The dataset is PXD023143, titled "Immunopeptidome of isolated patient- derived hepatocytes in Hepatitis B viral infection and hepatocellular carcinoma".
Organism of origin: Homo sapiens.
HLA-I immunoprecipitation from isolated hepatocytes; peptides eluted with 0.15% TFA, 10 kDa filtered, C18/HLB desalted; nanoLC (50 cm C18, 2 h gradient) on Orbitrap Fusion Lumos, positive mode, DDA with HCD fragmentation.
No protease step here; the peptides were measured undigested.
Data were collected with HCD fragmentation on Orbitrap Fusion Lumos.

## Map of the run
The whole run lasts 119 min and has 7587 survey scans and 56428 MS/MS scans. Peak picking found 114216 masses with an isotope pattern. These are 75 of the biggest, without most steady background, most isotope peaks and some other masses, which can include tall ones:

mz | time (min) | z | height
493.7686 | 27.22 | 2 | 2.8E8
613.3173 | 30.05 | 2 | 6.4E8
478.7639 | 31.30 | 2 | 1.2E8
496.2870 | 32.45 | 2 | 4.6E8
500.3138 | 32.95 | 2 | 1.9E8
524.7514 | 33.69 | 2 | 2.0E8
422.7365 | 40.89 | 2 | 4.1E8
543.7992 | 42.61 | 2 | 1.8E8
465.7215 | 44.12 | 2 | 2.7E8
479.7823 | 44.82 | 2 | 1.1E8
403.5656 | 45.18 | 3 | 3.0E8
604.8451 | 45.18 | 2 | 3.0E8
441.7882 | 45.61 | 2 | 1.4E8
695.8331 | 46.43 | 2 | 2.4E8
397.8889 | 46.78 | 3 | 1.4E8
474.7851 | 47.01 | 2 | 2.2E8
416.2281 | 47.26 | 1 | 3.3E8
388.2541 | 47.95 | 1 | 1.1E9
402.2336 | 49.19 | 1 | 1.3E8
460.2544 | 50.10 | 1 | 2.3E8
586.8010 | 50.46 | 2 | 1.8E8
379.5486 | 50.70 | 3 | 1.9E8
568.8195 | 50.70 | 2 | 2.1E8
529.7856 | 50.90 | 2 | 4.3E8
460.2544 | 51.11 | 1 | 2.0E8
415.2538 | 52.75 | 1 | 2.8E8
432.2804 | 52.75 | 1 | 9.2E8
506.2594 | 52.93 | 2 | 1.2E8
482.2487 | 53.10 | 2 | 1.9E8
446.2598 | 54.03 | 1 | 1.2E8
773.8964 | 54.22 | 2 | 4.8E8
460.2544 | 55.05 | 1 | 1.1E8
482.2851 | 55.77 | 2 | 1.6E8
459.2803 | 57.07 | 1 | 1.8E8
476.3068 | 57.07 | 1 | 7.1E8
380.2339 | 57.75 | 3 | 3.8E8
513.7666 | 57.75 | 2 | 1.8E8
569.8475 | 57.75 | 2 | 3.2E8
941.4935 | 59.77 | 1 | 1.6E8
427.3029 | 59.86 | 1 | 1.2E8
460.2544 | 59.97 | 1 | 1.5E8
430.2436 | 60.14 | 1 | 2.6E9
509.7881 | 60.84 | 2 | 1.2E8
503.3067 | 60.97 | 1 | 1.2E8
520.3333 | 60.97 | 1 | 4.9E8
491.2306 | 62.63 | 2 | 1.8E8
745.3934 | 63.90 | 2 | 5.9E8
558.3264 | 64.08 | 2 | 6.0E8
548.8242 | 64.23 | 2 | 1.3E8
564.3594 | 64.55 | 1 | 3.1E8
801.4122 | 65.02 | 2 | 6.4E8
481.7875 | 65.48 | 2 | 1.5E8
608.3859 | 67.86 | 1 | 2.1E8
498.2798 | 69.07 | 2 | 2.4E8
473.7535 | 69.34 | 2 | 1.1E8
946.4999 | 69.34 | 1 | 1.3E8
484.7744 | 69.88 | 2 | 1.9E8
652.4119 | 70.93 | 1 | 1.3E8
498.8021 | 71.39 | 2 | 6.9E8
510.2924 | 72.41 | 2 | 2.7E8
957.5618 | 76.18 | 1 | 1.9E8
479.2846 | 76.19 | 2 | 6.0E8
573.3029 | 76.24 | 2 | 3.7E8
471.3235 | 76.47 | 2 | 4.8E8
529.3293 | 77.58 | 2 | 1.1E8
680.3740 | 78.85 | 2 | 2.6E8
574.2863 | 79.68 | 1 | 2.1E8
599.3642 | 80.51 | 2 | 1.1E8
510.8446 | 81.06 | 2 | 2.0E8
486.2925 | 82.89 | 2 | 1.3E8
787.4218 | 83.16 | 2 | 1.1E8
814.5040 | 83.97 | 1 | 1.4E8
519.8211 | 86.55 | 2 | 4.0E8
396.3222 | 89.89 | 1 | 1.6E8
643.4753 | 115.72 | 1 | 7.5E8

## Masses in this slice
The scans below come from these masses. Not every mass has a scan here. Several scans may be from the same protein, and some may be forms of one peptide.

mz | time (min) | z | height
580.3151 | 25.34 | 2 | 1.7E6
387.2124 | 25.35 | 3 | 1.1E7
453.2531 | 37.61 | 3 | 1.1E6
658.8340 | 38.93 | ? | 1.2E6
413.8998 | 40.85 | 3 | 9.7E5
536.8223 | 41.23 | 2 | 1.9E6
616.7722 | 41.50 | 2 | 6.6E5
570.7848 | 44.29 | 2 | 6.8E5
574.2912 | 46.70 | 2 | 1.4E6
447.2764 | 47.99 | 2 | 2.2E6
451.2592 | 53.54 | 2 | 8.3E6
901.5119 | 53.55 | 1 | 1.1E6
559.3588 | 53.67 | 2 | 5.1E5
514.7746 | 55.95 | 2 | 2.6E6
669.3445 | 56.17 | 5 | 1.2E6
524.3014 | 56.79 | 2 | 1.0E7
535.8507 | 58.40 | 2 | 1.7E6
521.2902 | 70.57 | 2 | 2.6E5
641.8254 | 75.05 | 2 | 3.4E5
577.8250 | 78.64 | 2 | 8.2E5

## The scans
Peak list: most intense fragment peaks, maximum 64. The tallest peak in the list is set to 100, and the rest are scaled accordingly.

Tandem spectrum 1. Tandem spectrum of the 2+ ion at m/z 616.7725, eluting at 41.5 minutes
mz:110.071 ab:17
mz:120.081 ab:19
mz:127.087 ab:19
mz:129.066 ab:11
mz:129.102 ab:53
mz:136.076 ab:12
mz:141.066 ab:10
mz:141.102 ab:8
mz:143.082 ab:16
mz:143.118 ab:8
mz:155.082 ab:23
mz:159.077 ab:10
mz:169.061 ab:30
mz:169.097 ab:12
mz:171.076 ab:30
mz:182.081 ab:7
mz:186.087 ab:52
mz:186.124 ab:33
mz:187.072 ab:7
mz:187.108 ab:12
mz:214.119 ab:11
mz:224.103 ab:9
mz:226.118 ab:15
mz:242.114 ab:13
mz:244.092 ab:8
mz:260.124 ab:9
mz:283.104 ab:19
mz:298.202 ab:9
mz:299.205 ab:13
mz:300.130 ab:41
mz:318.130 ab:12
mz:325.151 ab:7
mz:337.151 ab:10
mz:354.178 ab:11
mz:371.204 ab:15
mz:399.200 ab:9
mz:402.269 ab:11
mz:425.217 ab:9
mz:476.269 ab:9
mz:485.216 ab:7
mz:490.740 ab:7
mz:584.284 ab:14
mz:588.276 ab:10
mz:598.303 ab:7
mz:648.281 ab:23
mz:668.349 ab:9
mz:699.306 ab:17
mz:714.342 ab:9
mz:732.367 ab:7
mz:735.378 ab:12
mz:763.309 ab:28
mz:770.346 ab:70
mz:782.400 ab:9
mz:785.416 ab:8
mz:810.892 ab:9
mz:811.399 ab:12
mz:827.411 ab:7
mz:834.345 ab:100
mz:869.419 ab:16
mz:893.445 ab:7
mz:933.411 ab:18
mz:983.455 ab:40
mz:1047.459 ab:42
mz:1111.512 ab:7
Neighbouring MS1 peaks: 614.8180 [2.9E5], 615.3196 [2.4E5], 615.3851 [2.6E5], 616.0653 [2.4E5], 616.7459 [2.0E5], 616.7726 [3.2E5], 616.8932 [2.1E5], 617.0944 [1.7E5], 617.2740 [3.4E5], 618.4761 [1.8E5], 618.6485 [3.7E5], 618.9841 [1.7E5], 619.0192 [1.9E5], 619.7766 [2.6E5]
Fragment assignments:
* 182.081 = y1 +Y
* 485.216 = y3 +M[+15.9949]R
* 648.281 = y4 +Y
* 763.309 = y5 +D
* 834.345 = y6 +A
* 933.411 = y7 +V
* 1047.459 = y8 +N
* 186.087 = b2 +GQ
* 300.130 = b3 +N
* 399.200 = b4 +V
* 584.284 = y4-CH4SO
* 699.306 = y5-CH4SO
* 770.346 = y6-CH4SO
* 869.419 = y7-CH4SO
* 983.455 = y8-CH4SO
* 1111.512 = y9-CH4SO
* 169.061 = b2-NH3
* 283.104 = b3-NH3
* 371.204 = a4
* 136.076 = immonium Y
Best candidate: GQNVADYM[+15.9949]RY
Confidence: confident, 99%
From: Large ribosomal subunit protein uL18 (RPL5, P46777)

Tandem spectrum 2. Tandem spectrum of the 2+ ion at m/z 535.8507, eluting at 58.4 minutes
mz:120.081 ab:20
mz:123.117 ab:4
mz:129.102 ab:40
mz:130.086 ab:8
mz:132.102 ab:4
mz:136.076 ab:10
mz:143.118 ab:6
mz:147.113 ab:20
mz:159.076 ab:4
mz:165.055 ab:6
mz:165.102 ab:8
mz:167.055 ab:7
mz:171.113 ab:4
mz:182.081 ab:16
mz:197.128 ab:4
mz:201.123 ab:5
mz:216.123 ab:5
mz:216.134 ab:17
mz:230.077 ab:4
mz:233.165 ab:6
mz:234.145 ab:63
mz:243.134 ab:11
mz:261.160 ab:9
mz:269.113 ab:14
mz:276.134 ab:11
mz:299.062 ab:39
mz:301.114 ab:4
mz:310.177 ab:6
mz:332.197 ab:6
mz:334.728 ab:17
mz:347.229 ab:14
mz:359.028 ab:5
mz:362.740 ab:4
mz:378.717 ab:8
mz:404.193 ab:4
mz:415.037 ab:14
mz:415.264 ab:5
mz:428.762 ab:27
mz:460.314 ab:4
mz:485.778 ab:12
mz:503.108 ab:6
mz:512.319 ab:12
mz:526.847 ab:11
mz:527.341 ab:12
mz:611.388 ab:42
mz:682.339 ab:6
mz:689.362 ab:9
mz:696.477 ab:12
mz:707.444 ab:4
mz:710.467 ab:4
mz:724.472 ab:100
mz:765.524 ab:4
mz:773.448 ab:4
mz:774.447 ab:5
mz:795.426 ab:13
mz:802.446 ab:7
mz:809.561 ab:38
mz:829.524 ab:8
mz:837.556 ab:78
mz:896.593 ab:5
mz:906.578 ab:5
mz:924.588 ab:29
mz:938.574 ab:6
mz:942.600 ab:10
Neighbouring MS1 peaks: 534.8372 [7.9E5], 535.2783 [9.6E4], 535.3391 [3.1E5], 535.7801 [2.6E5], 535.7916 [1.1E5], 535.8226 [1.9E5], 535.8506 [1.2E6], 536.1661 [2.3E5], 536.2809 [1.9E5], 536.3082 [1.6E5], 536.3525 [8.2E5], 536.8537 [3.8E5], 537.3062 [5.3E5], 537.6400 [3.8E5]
Fragment assignments:
* 147.113 = y1 +K
* 234.145 = y2 +S
* 347.229 = y3 +I
* 460.314 = y4 +L
* 512.319 = b4
* 611.388 = b5 +V
* 724.472 = b6 +L
* 362.740 = b6++
* 837.556 = b7 +I
* 924.588 = b8 +S
* 129.102 = y1-H2O
* 130.086 = y1-NH3
* 216.134 = y2-H2O
* 707.444 = b6-NH3
* 906.578 = b8-H2O
* 696.477 = a6
* 809.561 = a7
* 896.593 = a8
* 526.847 = precursor-H2O++
* 527.341 = precursor-NH3++
* 201.123 = internal-IS
* 243.134 = internal-LE
Best candidate: RLLEVLISK
Confidence: confident, 99%
From: Protein FAM13A (FAM13A, O94988) (or a close relative)

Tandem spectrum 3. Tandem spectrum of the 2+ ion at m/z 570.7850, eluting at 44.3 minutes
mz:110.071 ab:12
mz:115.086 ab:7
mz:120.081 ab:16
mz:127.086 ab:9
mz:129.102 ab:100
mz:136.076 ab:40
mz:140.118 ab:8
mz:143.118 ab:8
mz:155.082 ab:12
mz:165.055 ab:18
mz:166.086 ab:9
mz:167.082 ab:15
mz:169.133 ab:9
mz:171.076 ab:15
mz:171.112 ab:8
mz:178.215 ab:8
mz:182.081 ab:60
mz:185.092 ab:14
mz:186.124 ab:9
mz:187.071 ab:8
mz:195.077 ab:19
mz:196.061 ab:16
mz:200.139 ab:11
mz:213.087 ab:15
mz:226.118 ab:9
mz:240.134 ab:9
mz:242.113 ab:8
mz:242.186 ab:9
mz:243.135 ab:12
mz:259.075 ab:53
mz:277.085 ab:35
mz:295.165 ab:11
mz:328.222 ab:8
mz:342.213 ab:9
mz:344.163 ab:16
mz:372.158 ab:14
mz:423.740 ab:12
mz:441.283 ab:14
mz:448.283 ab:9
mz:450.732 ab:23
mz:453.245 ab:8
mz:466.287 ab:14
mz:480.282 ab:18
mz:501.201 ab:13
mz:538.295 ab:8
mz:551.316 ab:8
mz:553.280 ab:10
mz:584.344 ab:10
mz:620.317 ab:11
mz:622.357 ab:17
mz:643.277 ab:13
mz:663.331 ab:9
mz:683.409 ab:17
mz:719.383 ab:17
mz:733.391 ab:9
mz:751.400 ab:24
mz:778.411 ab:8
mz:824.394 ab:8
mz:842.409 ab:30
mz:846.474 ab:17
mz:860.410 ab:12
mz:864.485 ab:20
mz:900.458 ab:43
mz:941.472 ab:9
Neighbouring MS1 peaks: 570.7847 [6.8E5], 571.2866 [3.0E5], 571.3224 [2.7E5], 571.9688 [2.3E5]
Fragment assignments:
* 182.081 = y1 +Y
* 480.282 = y4 +KAV
* 551.316 = y5 +A
* 622.357 = y6 +A
* 751.400 = y7 +E
* 864.485 = y8 +I
* 277.085 = b2 +EM[+15.9949]
* 733.391 = y7-H2O
* 846.474 = y8-H2O
* 423.740 = y8-H2O++
* 213.087 = b2-CH4SO
* 259.075 = b2-H2O
* 372.158 = b3-H2O
* 501.201 = b4-H2O
* 643.277 = b6-H2O
* 842.409 = b8-H2O
* 941.472 = b9-H2O
* 342.213 = internal-AAKA
* 136.076 = immonium Y
Best candidate: EM[+15.9949]IEAAKAVY
Confidence: confident, 99%
From: Alanine--tRNA ligase, cytoplasmic (AARS1, P49588)

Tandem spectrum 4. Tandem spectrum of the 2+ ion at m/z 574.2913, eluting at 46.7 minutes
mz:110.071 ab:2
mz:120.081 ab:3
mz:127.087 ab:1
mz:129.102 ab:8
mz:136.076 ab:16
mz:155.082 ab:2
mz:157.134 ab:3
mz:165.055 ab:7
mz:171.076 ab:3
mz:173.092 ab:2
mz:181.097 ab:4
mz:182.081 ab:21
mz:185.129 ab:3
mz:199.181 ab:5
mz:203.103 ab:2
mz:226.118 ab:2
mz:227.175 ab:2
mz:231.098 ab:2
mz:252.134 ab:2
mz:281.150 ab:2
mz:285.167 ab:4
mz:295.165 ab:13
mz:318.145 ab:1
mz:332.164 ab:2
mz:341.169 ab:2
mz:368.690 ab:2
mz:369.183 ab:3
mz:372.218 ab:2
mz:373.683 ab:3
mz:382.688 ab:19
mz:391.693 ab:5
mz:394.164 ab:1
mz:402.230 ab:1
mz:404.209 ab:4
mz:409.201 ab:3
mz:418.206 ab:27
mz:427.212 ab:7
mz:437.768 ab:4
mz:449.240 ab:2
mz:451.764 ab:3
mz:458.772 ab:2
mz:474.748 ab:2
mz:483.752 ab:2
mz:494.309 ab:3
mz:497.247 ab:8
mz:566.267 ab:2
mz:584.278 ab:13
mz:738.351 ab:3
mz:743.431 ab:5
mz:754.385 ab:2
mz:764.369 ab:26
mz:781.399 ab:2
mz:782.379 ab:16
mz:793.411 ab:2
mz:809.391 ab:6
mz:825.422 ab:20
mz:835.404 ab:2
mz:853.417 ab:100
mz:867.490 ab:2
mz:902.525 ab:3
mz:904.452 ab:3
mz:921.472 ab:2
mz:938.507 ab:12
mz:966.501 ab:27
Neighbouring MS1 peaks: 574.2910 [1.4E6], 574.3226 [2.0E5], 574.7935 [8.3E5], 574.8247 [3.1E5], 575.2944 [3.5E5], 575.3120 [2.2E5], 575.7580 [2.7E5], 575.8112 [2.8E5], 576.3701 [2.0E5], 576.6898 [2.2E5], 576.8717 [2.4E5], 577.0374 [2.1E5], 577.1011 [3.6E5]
Fragment assignments:
* 182.081 = y1 +Y
* 295.165 = y2 +L
* 285.167 = b2 +RQ
* 497.247 = b4 +PD
* 584.278 = b5 +S
* 341.169 = b6++ +P
* 782.379 = b7 +T
* 391.693 = b7++
* 853.417 = b8 +A
* 427.212 = b8++
* 966.501 = b9 +L
* 483.752 = b9++
* 449.240 = y4-H2O
* 566.267 = b5-H2O
* 332.164 = b6-H2O++
* 764.369 = b7-H2O
* 382.688 = b7-H2O++
* 835.404 = b8-H2O
* 418.206 = b8-H2O++
* 474.748 = b9-H2O++
* 754.385 = a7
* 825.422 = a8
* 938.507 = a9
* 155.082 = internal-TA-H2O
* 157.134 = internal-AL-CO
* 173.092 = internal-TA
* 185.129 = internal-AL
* 226.118 = internal-QP
* 136.076 = immonium Y
Best candidate: RQPDSPTALY
Confidence: confident, 99%
From: Myb-binding protein 1A (MYBBP1A, Q9BQG0)

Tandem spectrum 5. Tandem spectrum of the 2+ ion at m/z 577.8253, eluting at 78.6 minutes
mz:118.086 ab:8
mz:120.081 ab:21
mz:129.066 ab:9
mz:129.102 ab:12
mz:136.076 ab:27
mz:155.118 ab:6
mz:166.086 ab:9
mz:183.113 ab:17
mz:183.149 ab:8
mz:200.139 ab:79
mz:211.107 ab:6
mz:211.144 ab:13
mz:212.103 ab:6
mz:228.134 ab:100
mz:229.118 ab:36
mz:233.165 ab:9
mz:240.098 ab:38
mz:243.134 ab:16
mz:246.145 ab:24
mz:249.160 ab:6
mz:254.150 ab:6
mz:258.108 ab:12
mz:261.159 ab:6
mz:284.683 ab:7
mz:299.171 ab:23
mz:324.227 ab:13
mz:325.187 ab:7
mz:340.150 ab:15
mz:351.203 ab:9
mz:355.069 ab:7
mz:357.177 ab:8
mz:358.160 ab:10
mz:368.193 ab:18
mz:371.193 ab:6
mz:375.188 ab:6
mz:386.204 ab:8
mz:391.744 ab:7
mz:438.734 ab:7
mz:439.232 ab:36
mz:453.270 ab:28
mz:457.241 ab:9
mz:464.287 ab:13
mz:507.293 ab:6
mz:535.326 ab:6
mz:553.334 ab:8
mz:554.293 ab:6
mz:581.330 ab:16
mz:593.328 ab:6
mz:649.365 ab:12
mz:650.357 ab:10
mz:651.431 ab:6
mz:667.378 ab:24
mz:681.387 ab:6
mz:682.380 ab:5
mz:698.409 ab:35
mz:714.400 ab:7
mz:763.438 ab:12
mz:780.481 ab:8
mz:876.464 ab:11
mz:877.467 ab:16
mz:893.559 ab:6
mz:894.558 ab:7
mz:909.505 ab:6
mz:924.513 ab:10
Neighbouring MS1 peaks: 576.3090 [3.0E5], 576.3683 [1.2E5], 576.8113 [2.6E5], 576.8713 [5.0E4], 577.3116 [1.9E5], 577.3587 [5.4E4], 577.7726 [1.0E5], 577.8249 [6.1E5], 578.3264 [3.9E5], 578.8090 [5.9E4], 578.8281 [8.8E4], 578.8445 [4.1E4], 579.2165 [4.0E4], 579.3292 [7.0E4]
Fragment assignments:
* 118.086 = y1 +V
* 246.145 = y2 +Q
* 375.188 = y3 +E
* 698.409 = y6 +PLL
* 228.134 = b2 +NL
* 299.171 = b3 +A
* 386.204 = b4 +S
* 457.241 = b5 +A
* 554.293 = b6 +P
* 667.378 = b7 +L
* 909.505 = b9 +LE
* 229.118 = y2-NH3
* 357.177 = y3-H2O
* 358.160 = y3-NH3
* 681.387 = y6-NH3
* 211.107 = b2-NH3
* 368.193 = b4-H2O
* 439.232 = b5-H2O
* 649.365 = b7-H2O
* 650.357 = b7-NH3
* 763.438 = b8-NH3
* 200.139 = a2
* 183.149 = internal-PL-CO
* 211.144 = internal-PL
* 240.098 = internal-EQ-H2O
* 243.134 = internal-LE
* 258.108 = internal-EQ
* 324.227 = internal-PLL
* 371.193 = internal-LEQ
* 453.270 = internal-PLLE
* 581.330 = internal-PLLEQ
Best candidate: NLASAPLLEQV
Confidence: confident, 99%
From: Sterol 26-hydroxylase, mitochondrial (CYP27A1, Q02318)

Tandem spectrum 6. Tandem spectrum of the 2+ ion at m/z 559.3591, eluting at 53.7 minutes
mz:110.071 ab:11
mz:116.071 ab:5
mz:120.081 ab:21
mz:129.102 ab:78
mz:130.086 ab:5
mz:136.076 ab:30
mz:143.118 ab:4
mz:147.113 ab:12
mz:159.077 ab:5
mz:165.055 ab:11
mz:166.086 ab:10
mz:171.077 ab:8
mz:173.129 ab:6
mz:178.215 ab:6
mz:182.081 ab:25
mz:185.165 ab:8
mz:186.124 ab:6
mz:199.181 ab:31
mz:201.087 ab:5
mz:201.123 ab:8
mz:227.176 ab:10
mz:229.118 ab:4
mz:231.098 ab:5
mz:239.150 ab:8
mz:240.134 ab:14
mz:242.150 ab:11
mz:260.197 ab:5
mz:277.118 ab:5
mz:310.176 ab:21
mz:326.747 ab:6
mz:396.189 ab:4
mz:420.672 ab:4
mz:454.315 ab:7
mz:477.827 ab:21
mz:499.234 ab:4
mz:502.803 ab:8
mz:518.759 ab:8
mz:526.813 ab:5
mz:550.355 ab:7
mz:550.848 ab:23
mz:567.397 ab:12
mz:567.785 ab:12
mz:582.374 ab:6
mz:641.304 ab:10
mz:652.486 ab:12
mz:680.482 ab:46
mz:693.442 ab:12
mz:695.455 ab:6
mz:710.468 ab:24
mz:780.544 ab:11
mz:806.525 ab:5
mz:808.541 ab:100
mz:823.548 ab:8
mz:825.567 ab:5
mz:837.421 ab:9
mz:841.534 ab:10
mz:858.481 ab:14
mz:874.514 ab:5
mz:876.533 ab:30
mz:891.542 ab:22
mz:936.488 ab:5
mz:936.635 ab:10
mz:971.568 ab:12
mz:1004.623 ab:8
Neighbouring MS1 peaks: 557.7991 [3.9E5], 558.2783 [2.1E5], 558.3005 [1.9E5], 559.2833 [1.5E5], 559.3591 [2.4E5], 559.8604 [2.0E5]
Fragment assignments:
* 182.081 = y1 +Y
* 310.176 = y2 +K
* 891.542 = y7
* 1004.623 = y8 +L
* 227.176 = b2 +LL
* 454.315 = b4 +AR
* 567.397 = b5 +L
* 680.482 = b6 +I
* 808.541 = b7 +Q
* 936.635 = b8 +K
* 874.514 = y7-NH3
* 199.181 = a2
* 652.486 = a6
* 780.544 = a7
* 550.355 = precursor-H2O++
* 550.848 = precursor-NH3++
* 242.150 = internal-IQ
* 136.076 = immonium Y
Best candidate: LLARLIQKY
Confidence: confident, 99%
From: Sterol 26-hydroxylase, mitochondrial (CYP27A1, Q02318)

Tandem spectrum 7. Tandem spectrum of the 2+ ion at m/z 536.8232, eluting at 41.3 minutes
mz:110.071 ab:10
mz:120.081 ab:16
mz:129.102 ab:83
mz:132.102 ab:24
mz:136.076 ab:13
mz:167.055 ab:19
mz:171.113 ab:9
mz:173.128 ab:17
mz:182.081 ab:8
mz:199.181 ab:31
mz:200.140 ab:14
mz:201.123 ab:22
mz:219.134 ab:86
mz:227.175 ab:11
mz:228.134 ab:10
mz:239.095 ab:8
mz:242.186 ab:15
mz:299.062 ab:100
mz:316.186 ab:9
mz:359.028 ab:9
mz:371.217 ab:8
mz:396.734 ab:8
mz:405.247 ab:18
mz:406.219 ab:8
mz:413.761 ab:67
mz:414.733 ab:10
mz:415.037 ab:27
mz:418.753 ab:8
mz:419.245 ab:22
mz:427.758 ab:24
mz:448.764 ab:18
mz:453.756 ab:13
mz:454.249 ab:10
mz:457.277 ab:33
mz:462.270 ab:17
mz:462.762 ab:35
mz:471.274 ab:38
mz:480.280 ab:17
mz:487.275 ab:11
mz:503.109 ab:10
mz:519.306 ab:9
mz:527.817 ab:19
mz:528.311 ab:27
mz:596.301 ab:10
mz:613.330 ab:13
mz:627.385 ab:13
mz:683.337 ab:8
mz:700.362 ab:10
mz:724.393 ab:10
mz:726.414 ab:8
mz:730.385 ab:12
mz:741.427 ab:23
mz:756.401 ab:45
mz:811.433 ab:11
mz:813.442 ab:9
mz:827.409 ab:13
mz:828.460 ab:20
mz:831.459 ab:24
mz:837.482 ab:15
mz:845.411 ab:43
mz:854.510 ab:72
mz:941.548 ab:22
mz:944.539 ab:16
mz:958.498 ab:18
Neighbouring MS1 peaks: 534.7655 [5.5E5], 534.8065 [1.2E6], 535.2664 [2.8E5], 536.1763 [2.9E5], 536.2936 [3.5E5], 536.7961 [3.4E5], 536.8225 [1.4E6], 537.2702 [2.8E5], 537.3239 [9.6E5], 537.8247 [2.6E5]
Fragment assignments:
* 132.102 = y1 +L
* 219.134 = y2 +S
* 831.459 = y7
* 944.539 = y8 +L
* 242.186 = b2 +KL
* 627.385 = b5 +KQE
* 741.427 = b6 +N
* 371.217 = b6++
* 854.510 = b7 +L
* 427.758 = b7++
* 941.548 = b8 +S
* 471.274 = b8++
* 201.123 = y2-H2O
* 813.442 = y7-H2O
* 724.393 = b6-NH3
* 837.482 = b7-NH3
* 418.753 = b7-H2O++
* 419.245 = b7-NH3++
* 462.270 = b8-H2O++
* 462.762 = b8-NH3++
* 527.817 = precursor-H2O++
* 528.311 = precursor-NH3++
Best candidate: KLKQENLSL
Confidence: confident, 99%
From: Sterol regulatory element-binding protein 1 (SREBF1, P36956)
Probably co-isolated: ILDSRGNPTV (2+), giving b2 227.175, y3 316.186, y7 730.385, b7 756.401, y8 845.411, y9 958.498

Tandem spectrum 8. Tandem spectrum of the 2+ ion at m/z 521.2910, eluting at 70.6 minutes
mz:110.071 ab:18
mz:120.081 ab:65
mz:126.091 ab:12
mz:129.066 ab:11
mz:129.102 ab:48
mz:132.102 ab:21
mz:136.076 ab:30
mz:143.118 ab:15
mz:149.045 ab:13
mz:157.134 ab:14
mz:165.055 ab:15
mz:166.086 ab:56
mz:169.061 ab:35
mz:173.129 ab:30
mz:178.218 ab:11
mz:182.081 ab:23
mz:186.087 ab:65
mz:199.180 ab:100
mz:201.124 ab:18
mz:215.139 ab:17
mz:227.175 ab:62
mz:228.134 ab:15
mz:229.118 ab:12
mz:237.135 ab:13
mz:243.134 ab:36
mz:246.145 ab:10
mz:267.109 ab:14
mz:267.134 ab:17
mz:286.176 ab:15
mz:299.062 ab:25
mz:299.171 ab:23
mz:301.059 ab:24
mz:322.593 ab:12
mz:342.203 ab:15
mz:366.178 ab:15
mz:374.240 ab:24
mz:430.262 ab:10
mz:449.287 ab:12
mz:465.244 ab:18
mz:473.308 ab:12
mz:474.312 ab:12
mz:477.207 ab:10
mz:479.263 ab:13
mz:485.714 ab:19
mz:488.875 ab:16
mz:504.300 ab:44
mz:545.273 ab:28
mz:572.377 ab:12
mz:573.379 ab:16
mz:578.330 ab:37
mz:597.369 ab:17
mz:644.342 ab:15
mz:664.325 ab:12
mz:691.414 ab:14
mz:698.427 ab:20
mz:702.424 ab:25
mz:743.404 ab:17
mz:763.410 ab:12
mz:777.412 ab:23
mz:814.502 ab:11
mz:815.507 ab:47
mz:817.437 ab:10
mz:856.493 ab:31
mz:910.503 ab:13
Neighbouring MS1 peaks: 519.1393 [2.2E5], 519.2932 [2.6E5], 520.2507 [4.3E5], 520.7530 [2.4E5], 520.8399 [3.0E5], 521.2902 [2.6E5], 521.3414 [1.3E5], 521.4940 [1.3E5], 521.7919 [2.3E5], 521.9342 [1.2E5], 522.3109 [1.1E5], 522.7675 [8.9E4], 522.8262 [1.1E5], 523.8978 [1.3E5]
Fragment assignments:
* 166.086 = y1 +F
* 545.273 = y4 +HEL
* 644.342 = y5 +V
* 743.404 = y6 +V
* 856.493 = y7 +L
* 186.087 = b2 +GQ
* 299.171 = b3 +L
* 763.410 = b7
* 169.061 = b2-NH3
* 366.178 = internal-VHE
* 449.287 = internal-LVVH
* 465.244 = internal-VVHE
* 479.263 = internal-VHEL
* 110.071 = immonium H
* 120.081 = immonium F
Best candidate: GQLVVHELF
Confidence: confident, 99%
From: Uridine diphosphate glucose pyrophosphatase NUDT22 (NUDT22, Q9BRQ3)
Probably co-isolated: LLLEVVKQV (2+), giving b2 227.175, y2 246.145, y3 374.240, y4 473.308, y5 572.377, y7 814.502

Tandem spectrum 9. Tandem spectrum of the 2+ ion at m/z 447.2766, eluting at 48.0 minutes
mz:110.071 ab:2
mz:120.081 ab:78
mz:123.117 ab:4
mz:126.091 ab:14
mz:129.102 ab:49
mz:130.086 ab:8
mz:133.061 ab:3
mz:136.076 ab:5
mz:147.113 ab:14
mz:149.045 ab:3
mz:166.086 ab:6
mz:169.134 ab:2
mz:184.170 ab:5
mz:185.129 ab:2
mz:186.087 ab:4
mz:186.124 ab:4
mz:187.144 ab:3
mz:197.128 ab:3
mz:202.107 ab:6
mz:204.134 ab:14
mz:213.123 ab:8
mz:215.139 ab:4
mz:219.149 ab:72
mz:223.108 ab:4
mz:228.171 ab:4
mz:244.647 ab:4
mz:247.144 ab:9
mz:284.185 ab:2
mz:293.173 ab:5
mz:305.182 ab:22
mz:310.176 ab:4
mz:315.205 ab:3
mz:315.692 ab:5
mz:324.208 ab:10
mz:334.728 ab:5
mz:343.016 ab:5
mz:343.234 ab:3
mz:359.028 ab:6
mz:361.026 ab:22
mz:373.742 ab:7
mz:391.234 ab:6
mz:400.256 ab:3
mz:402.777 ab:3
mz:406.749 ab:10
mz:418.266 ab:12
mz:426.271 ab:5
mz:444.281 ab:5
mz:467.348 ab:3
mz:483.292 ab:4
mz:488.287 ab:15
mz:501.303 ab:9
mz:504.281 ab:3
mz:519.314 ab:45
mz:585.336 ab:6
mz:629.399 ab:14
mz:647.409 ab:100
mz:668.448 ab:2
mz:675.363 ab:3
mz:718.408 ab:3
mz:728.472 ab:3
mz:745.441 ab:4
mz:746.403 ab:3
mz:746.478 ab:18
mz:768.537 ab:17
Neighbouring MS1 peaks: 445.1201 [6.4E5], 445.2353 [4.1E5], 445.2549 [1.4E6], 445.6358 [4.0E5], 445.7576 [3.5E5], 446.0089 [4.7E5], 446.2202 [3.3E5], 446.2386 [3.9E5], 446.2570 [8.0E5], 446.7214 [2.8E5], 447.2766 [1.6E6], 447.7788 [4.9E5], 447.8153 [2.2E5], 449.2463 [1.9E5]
Fragment assignments:
* 147.113 = y1 +K
* 204.134 = y2 +G
* 305.182 = y3 +T
* 418.266 = y4 +L
* 519.314 = y5 +T
* 647.409 = y6 +K
* 324.208 = y6++
* 746.478 = y7 +V
* 373.742 = y7++
* 247.144 = b2 +FV
* 129.102 = y1-H2O
* 130.086 = y1-NH3
* 186.124 = y2-H2O
* 400.256 = y4-H2O
* 501.303 = y5-H2O
* 629.399 = y6-H2O
* 315.205 = y6-H2O++
* 315.692 = y6-NH3++
* 728.472 = y7-H2O
* 219.149 = a2
* 187.144 = internal-TL-CO
* 197.128 = internal-TL-H2O
* 215.139 = internal-TL
* 228.171 = internal-VK
* 343.234 = internal-KTL
* 444.281 = internal-KTLT
* 120.081 = immonium F
Best candidate: FVKTLTGK
Confidence: confident, 99%
From: Ubiquitin-ribosomal protein eL40 fusion protein (UBA52, P62987) (or a close relative)

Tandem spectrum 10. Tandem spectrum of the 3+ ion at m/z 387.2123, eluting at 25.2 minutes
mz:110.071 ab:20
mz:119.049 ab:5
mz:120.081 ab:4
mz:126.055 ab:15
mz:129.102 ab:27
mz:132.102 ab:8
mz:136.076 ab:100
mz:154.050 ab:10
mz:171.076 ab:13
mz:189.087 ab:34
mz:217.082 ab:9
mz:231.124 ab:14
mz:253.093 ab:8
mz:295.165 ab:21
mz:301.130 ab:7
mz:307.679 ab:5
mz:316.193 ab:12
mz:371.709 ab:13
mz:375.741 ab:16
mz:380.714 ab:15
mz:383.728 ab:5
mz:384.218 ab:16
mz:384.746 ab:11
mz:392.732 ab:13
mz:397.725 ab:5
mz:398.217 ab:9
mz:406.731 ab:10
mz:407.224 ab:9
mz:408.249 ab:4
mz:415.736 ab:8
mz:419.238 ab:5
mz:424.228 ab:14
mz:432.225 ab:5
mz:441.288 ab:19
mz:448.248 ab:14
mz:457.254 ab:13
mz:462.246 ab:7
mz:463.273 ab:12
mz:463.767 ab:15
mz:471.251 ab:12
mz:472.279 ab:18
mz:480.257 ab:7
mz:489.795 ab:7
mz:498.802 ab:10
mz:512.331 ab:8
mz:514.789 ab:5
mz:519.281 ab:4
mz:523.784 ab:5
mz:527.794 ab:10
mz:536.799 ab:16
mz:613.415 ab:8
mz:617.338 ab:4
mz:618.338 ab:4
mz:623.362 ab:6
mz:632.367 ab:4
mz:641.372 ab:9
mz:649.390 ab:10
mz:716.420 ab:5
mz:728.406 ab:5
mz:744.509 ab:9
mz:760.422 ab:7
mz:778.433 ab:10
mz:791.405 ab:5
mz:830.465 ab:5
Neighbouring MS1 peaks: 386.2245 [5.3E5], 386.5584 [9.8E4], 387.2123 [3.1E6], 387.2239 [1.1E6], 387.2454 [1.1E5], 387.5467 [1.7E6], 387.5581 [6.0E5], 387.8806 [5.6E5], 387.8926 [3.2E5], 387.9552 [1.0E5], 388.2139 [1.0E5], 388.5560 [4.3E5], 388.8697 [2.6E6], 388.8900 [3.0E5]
Fragment assignments:
* 132.102 = y1 +L
* 295.165 = y2 +Y
* 432.225 = y3 +H
* 716.420 = y5 +RK
* 408.249 = y6++ +V
* 472.279 = y7++ +Q
* 536.799 = y8++ +E
* 217.082 = b2 +SE
* 728.406 = b6
* 463.767 = y7-NH3++
* 527.794 = y8-H2O++
* 424.228 = b7-H2O++
* 189.087 = a2
* 512.331 = internal-QVRK
* 110.071 = immonium H
* 136.076 = immonium Y
Best candidate: SEQVRKHYL
Confidence: confident, 99%
From: Uridine diphosphate glucose pyrophosphatase NUDT22 (NUDT22, Q9BRQ3)

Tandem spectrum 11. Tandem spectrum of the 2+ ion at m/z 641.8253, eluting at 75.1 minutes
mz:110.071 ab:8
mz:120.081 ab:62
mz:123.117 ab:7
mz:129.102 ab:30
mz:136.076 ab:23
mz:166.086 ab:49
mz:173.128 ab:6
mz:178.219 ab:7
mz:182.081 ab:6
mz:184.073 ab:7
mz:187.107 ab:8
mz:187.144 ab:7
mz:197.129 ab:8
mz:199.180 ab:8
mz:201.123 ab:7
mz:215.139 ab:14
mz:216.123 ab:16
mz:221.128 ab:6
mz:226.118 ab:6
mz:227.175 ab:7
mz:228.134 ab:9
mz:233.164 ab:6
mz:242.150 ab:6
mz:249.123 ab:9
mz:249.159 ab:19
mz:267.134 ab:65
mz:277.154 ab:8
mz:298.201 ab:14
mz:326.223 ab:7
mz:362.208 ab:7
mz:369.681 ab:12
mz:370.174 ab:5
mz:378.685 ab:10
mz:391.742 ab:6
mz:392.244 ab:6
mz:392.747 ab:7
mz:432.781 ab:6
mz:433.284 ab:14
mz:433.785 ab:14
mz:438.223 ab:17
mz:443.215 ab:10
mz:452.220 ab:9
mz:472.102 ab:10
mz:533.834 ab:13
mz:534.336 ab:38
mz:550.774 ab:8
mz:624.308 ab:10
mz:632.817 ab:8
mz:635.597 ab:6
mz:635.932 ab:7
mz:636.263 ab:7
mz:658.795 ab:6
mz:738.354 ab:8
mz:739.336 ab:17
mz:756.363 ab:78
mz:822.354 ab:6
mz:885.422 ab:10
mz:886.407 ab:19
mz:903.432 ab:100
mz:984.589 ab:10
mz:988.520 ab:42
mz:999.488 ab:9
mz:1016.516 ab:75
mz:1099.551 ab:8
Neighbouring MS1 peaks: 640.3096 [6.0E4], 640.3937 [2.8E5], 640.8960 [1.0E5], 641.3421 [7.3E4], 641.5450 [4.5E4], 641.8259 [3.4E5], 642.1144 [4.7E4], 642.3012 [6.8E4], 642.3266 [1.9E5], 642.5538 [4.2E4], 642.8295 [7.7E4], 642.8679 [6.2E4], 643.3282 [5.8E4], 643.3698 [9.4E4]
Fragment assignments:
* 166.086 = y1 +F
* 267.134 = y2 +T
* 242.150 = b2 +QI
* 756.363 = b6
* 378.685 = b6++
* 903.432 = b7 +F
* 452.220 = b7++
* 1016.516 = b8 +L
* 249.123 = y2-H2O
* 362.208 = y3-H2O
* 624.308 = b5-NH3
* 738.354 = b6-H2O
* 739.336 = b6-NH3
* 369.681 = b6-H2O++
* 370.174 = b6-NH3++
* 885.422 = b7-H2O
* 886.407 = b7-NH3
* 443.215 = b7-H2O++
* 999.488 = b8-NH3
* 1099.551 = b9-H2O
* 550.774 = b9-NH3++
* 988.520 = a8
* 632.817 = precursor-H2O++
* 187.144 = internal-LT-CO
* 197.129 = internal-LT-H2O
* 215.139 = internal-LT
* 120.081 = immonium F
Best candidate: QIRNEDFLTF
Confidence: likely, 75%
Other candidates: anything else - unlikely, 25%

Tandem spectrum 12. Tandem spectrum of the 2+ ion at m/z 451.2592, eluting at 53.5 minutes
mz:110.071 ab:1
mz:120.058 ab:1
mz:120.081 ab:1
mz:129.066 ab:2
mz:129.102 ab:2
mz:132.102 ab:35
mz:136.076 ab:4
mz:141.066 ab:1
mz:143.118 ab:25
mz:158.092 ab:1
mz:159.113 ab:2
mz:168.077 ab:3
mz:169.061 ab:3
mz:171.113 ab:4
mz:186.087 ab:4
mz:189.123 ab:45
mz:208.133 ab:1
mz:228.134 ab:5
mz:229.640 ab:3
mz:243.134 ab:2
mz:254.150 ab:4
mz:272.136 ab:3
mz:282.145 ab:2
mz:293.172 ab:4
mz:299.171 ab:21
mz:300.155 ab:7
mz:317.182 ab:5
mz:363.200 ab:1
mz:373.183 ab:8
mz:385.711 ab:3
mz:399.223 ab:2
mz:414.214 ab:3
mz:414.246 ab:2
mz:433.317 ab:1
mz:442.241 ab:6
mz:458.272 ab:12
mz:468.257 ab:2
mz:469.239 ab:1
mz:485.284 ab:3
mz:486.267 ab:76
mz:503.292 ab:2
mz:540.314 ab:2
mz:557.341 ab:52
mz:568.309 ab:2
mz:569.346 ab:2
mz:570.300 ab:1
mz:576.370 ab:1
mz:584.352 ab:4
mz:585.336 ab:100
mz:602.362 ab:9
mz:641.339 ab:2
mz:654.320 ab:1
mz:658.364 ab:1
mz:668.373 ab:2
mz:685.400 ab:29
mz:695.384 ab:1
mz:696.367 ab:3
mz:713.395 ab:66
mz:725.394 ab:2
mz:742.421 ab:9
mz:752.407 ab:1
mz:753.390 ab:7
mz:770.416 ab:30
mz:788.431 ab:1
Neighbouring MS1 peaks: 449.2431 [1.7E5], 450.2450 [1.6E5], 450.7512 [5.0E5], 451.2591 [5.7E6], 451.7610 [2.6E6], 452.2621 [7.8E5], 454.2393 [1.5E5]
Fragment assignments:
* 132.102 = y1 +L
* 189.123 = y2 +G
* 317.182 = y3 +Q
* 272.136 = b2 +RD
* 373.183 = b3 +T
* 486.267 = b4 +L
* 585.336 = b5 +V
* 293.172 = b5++
* 713.395 = b6 +Q
* 770.416 = b7 +G
* 385.711 = b7++
* 171.113 = y2-H2O
* 299.171 = y3-H2O
* 300.155 = y3-NH3
* 399.223 = y4-NH3
* 468.257 = b4-H2O
* 469.239 = b4-NH3
* 568.309 = b5-NH3
* 695.384 = b6-H2O
* 696.367 = b6-NH3
* 752.407 = b7-H2O
* 753.390 = b7-NH3
* 458.272 = a4
* 557.341 = a5
* 685.400 = a6
* 742.421 = a7
* 158.092 = internal-QG-CO
* 186.087 = internal-QG
* 228.134 = internal-VQ
Best candidate: RDTLVQGL
Confidence: confident, 99%
From: eIF5-mimic protein 1 (BZW2, Q9Y6E2)

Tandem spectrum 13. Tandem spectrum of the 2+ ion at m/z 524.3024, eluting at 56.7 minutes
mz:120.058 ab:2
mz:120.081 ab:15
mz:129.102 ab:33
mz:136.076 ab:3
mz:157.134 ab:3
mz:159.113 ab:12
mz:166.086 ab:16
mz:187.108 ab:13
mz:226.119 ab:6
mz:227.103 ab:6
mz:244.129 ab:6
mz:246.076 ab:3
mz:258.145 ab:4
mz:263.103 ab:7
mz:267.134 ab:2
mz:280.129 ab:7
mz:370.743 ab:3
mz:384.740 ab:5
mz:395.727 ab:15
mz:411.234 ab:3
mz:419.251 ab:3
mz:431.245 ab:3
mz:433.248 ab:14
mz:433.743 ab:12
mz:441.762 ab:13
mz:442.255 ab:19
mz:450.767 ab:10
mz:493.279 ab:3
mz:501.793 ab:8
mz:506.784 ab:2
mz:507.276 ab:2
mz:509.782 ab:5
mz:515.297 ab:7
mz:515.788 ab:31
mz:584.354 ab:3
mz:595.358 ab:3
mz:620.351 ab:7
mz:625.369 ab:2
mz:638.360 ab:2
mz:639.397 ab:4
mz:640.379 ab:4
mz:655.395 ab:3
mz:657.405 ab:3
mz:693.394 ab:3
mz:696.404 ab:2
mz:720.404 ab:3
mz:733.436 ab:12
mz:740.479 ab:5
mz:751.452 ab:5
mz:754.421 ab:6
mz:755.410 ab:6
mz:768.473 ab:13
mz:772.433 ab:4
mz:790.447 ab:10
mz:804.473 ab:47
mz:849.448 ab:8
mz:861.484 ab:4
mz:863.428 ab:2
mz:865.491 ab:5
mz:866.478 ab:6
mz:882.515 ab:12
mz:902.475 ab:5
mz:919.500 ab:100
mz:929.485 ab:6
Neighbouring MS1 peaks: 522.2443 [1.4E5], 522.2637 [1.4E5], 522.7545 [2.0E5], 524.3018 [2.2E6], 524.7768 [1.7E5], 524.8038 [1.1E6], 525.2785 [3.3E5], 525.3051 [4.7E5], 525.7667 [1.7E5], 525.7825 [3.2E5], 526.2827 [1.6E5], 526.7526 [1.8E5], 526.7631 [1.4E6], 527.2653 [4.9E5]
Fragment assignments:
* 166.086 = y1 +F
* 280.129 = y2 +N
* 620.351 = y5 +RAL
* 733.436 = y6 +L
* 804.473 = y7 +A
* 919.500 = y8 +D
* 244.129 = b2 +KD
* 584.354 = b5 +ALR
* 655.395 = b6 +A
* 768.473 = b7 +L
* 384.740 = b7++
* 882.515 = b8 +N
* 441.762 = b8++
* 263.103 = y2-NH3
* 902.475 = y8-NH3
* 226.119 = b2-H2O
* 227.103 = b2-NH3
* 638.360 = b6-NH3
* 751.452 = b7-NH3
* 865.491 = b8-NH3
* 433.248 = b8-NH3++
* 740.479 = a7
* 515.297 = precursor-H2O++
* 515.788 = precursor-NH3++
* 120.081 = immonium F
Best candidate: KDALRALNF
Confidence: confident, 99%
From: Germinal-center associated nuclear protein (MCM3AP, O60318)
Probably co-isolated: SVAPNAKITF (2+), giving b2 187.108, b3 258.145, y2 267.134, y6 693.394, y7 790.447, y8 861.484

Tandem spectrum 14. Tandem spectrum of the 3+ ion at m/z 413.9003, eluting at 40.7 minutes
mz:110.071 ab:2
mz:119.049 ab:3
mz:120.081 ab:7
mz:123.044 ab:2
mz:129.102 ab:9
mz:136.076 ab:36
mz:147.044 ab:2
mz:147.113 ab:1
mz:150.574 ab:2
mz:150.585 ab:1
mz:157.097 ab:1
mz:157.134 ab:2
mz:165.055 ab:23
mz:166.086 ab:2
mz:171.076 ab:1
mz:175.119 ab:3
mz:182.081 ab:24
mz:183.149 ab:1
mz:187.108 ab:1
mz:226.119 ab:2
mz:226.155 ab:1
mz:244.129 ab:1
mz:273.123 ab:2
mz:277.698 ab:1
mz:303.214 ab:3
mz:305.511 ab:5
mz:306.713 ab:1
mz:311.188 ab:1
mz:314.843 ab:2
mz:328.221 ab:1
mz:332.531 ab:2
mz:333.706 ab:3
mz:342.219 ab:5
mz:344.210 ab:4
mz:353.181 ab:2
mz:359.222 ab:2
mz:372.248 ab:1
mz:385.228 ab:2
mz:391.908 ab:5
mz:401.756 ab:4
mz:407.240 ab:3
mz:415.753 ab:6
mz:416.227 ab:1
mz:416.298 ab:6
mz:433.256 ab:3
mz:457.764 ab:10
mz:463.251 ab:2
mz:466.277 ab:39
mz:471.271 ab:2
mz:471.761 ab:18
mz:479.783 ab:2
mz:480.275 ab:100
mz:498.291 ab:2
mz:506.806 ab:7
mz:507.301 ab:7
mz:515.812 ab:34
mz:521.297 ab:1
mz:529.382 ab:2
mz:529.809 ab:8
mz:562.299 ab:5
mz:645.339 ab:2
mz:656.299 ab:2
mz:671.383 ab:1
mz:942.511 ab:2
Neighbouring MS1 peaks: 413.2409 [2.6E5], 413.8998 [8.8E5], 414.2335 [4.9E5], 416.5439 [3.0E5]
Fragment assignments:
* 182.081 = y1 +Y
* 277.698 = b4++
* 342.219 = b5++ +E
* 415.753 = b6++ +F
* 480.275 = b7++ +E
* 529.809 = b8++ +V
* 333.706 = b5-NH3++
* 407.240 = b6-NH3++
* 942.511 = b7-NH3
* 471.271 = b7-H2O++
* 471.761 = b7-NH3++
* 521.297 = b8-NH3++
* 120.081 = immonium F
* 136.076 = immonium Y
Best candidate: KLRREFEVY
Confidence: confident, 99%
From: U1 small nuclear ribonucleoprotein 70 kDa (SNRNP70, P08621)
Probably co-isolated: RLYEM[+15.9949]ILKR (3+), giving y1 175.119, y2 303.214, y3 416.298, b3 433.256, y4 529.382, b4 562.299

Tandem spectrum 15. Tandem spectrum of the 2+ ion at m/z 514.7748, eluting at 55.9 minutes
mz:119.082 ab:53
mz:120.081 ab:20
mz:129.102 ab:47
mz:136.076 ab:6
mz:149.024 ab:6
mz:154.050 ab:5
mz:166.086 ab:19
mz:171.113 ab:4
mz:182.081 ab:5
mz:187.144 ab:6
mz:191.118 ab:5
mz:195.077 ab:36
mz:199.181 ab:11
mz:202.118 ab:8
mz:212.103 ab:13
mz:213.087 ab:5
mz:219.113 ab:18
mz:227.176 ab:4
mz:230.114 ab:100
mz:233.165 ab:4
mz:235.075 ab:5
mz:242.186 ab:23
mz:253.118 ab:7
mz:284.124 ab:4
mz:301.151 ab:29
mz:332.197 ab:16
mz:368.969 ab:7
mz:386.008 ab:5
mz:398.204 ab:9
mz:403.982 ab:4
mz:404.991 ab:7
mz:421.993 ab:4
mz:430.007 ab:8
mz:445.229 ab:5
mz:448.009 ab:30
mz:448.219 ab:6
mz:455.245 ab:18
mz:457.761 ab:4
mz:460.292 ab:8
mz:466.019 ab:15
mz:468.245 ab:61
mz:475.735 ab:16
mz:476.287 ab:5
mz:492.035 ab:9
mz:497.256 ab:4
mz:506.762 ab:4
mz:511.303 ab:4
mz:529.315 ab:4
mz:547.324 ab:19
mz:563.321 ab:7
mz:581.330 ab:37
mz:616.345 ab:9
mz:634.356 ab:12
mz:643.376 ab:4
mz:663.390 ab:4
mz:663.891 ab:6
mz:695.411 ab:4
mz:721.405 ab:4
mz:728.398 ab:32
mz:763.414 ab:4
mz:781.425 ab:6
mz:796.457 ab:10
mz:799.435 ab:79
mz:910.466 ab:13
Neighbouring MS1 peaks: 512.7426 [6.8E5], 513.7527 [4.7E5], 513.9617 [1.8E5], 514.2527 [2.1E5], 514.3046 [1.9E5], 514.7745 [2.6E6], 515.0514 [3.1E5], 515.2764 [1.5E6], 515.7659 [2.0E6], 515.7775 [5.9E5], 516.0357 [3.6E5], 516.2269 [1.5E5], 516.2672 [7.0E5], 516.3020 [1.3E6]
Fragment assignments:
* 166.086 = y1 +F
* 253.118 = y2 +S
* 468.245 = y4 +KS
* 581.330 = y5 +I
* 728.398 = y6 +F
* 799.435 = y7 +A
* 230.114 = b2 +TQ
* 301.151 = b3 +A
* 448.219 = b4 +F
* 563.321 = y5-H2O
* 781.425 = y7-H2O
* 910.466 = y8-NH3
* 455.245 = y8-H2O++
* 212.103 = b2-H2O
* 213.087 = b2-NH3
* 284.124 = b3-NH3
* 202.118 = a2
* 191.118 = internal-AF-CO
* 219.113 = internal-AF
* 242.186 = internal-IK
* 332.197 = internal-AFI
* 460.292 = internal-AFIK
* 476.287 = internal-FIKS
* 120.081 = immonium F
Best candidate: TQAFIKSSF
Confidence: confident, 99%
From: C-type lectin domain family 4 member F (CLEC4F, Q8N1N0)

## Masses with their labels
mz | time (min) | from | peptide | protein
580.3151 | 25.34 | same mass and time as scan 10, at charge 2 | SEQVRKHYL | NUDT22
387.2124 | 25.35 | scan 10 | SEQVRKHYL | NUDT22
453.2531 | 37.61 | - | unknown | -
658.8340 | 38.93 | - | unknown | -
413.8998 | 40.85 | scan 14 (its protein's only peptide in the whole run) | KLRREFEVY | SNRNP70 (rests on one peptide)
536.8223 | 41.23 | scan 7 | KLKQENLSL | SREBF1
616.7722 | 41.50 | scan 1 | GQNVADYM[+15.9949]RY | RPL5
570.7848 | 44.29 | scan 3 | EM[+15.9949]IEAAKAVY | AARS1
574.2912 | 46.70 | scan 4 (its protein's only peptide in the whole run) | RQPDSPTALY | MYBBP1A (rests on one peptide)
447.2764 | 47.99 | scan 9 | FVKTLTGK | UBA52 (or a close relative)
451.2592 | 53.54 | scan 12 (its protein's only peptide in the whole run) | RDTLVQGL | BZW2 (rests on one peptide)
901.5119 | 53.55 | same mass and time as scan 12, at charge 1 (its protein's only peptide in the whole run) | RDTLVQGL | BZW2 (rests on one peptide)
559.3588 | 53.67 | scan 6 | LLARLIQKY | CYP27A1
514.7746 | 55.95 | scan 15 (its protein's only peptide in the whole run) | TQAFIKSSF | CLEC4F (rests on one peptide)
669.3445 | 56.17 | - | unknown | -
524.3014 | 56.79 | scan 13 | KDALRALNF | MCM3AP
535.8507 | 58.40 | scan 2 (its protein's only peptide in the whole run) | RLLEVLISK | FAM13A (or a close relative) (rests on one peptide)
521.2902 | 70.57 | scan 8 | GQLVVHELF | NUDT22
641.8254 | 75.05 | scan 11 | QIRNEDFLTF (uncertain) | -
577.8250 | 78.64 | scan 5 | NLASAPLLEQV | CYP27A1

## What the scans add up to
- Scans 5 and 6: 2 peptides of Sterol 26-hydroxylase, mitochondrial (CYP27A1, Q02318). These scans cover residues 107-117 and 489-497 of its 531 residues.
- Scans 8 and 10: 2 peptides of Uridine diphosphate glucose pyrophosphatase NUDT22 (NUDT22, Q9BRQ3). These scans cover residues 175-183 and 231-239 of its 303 residues.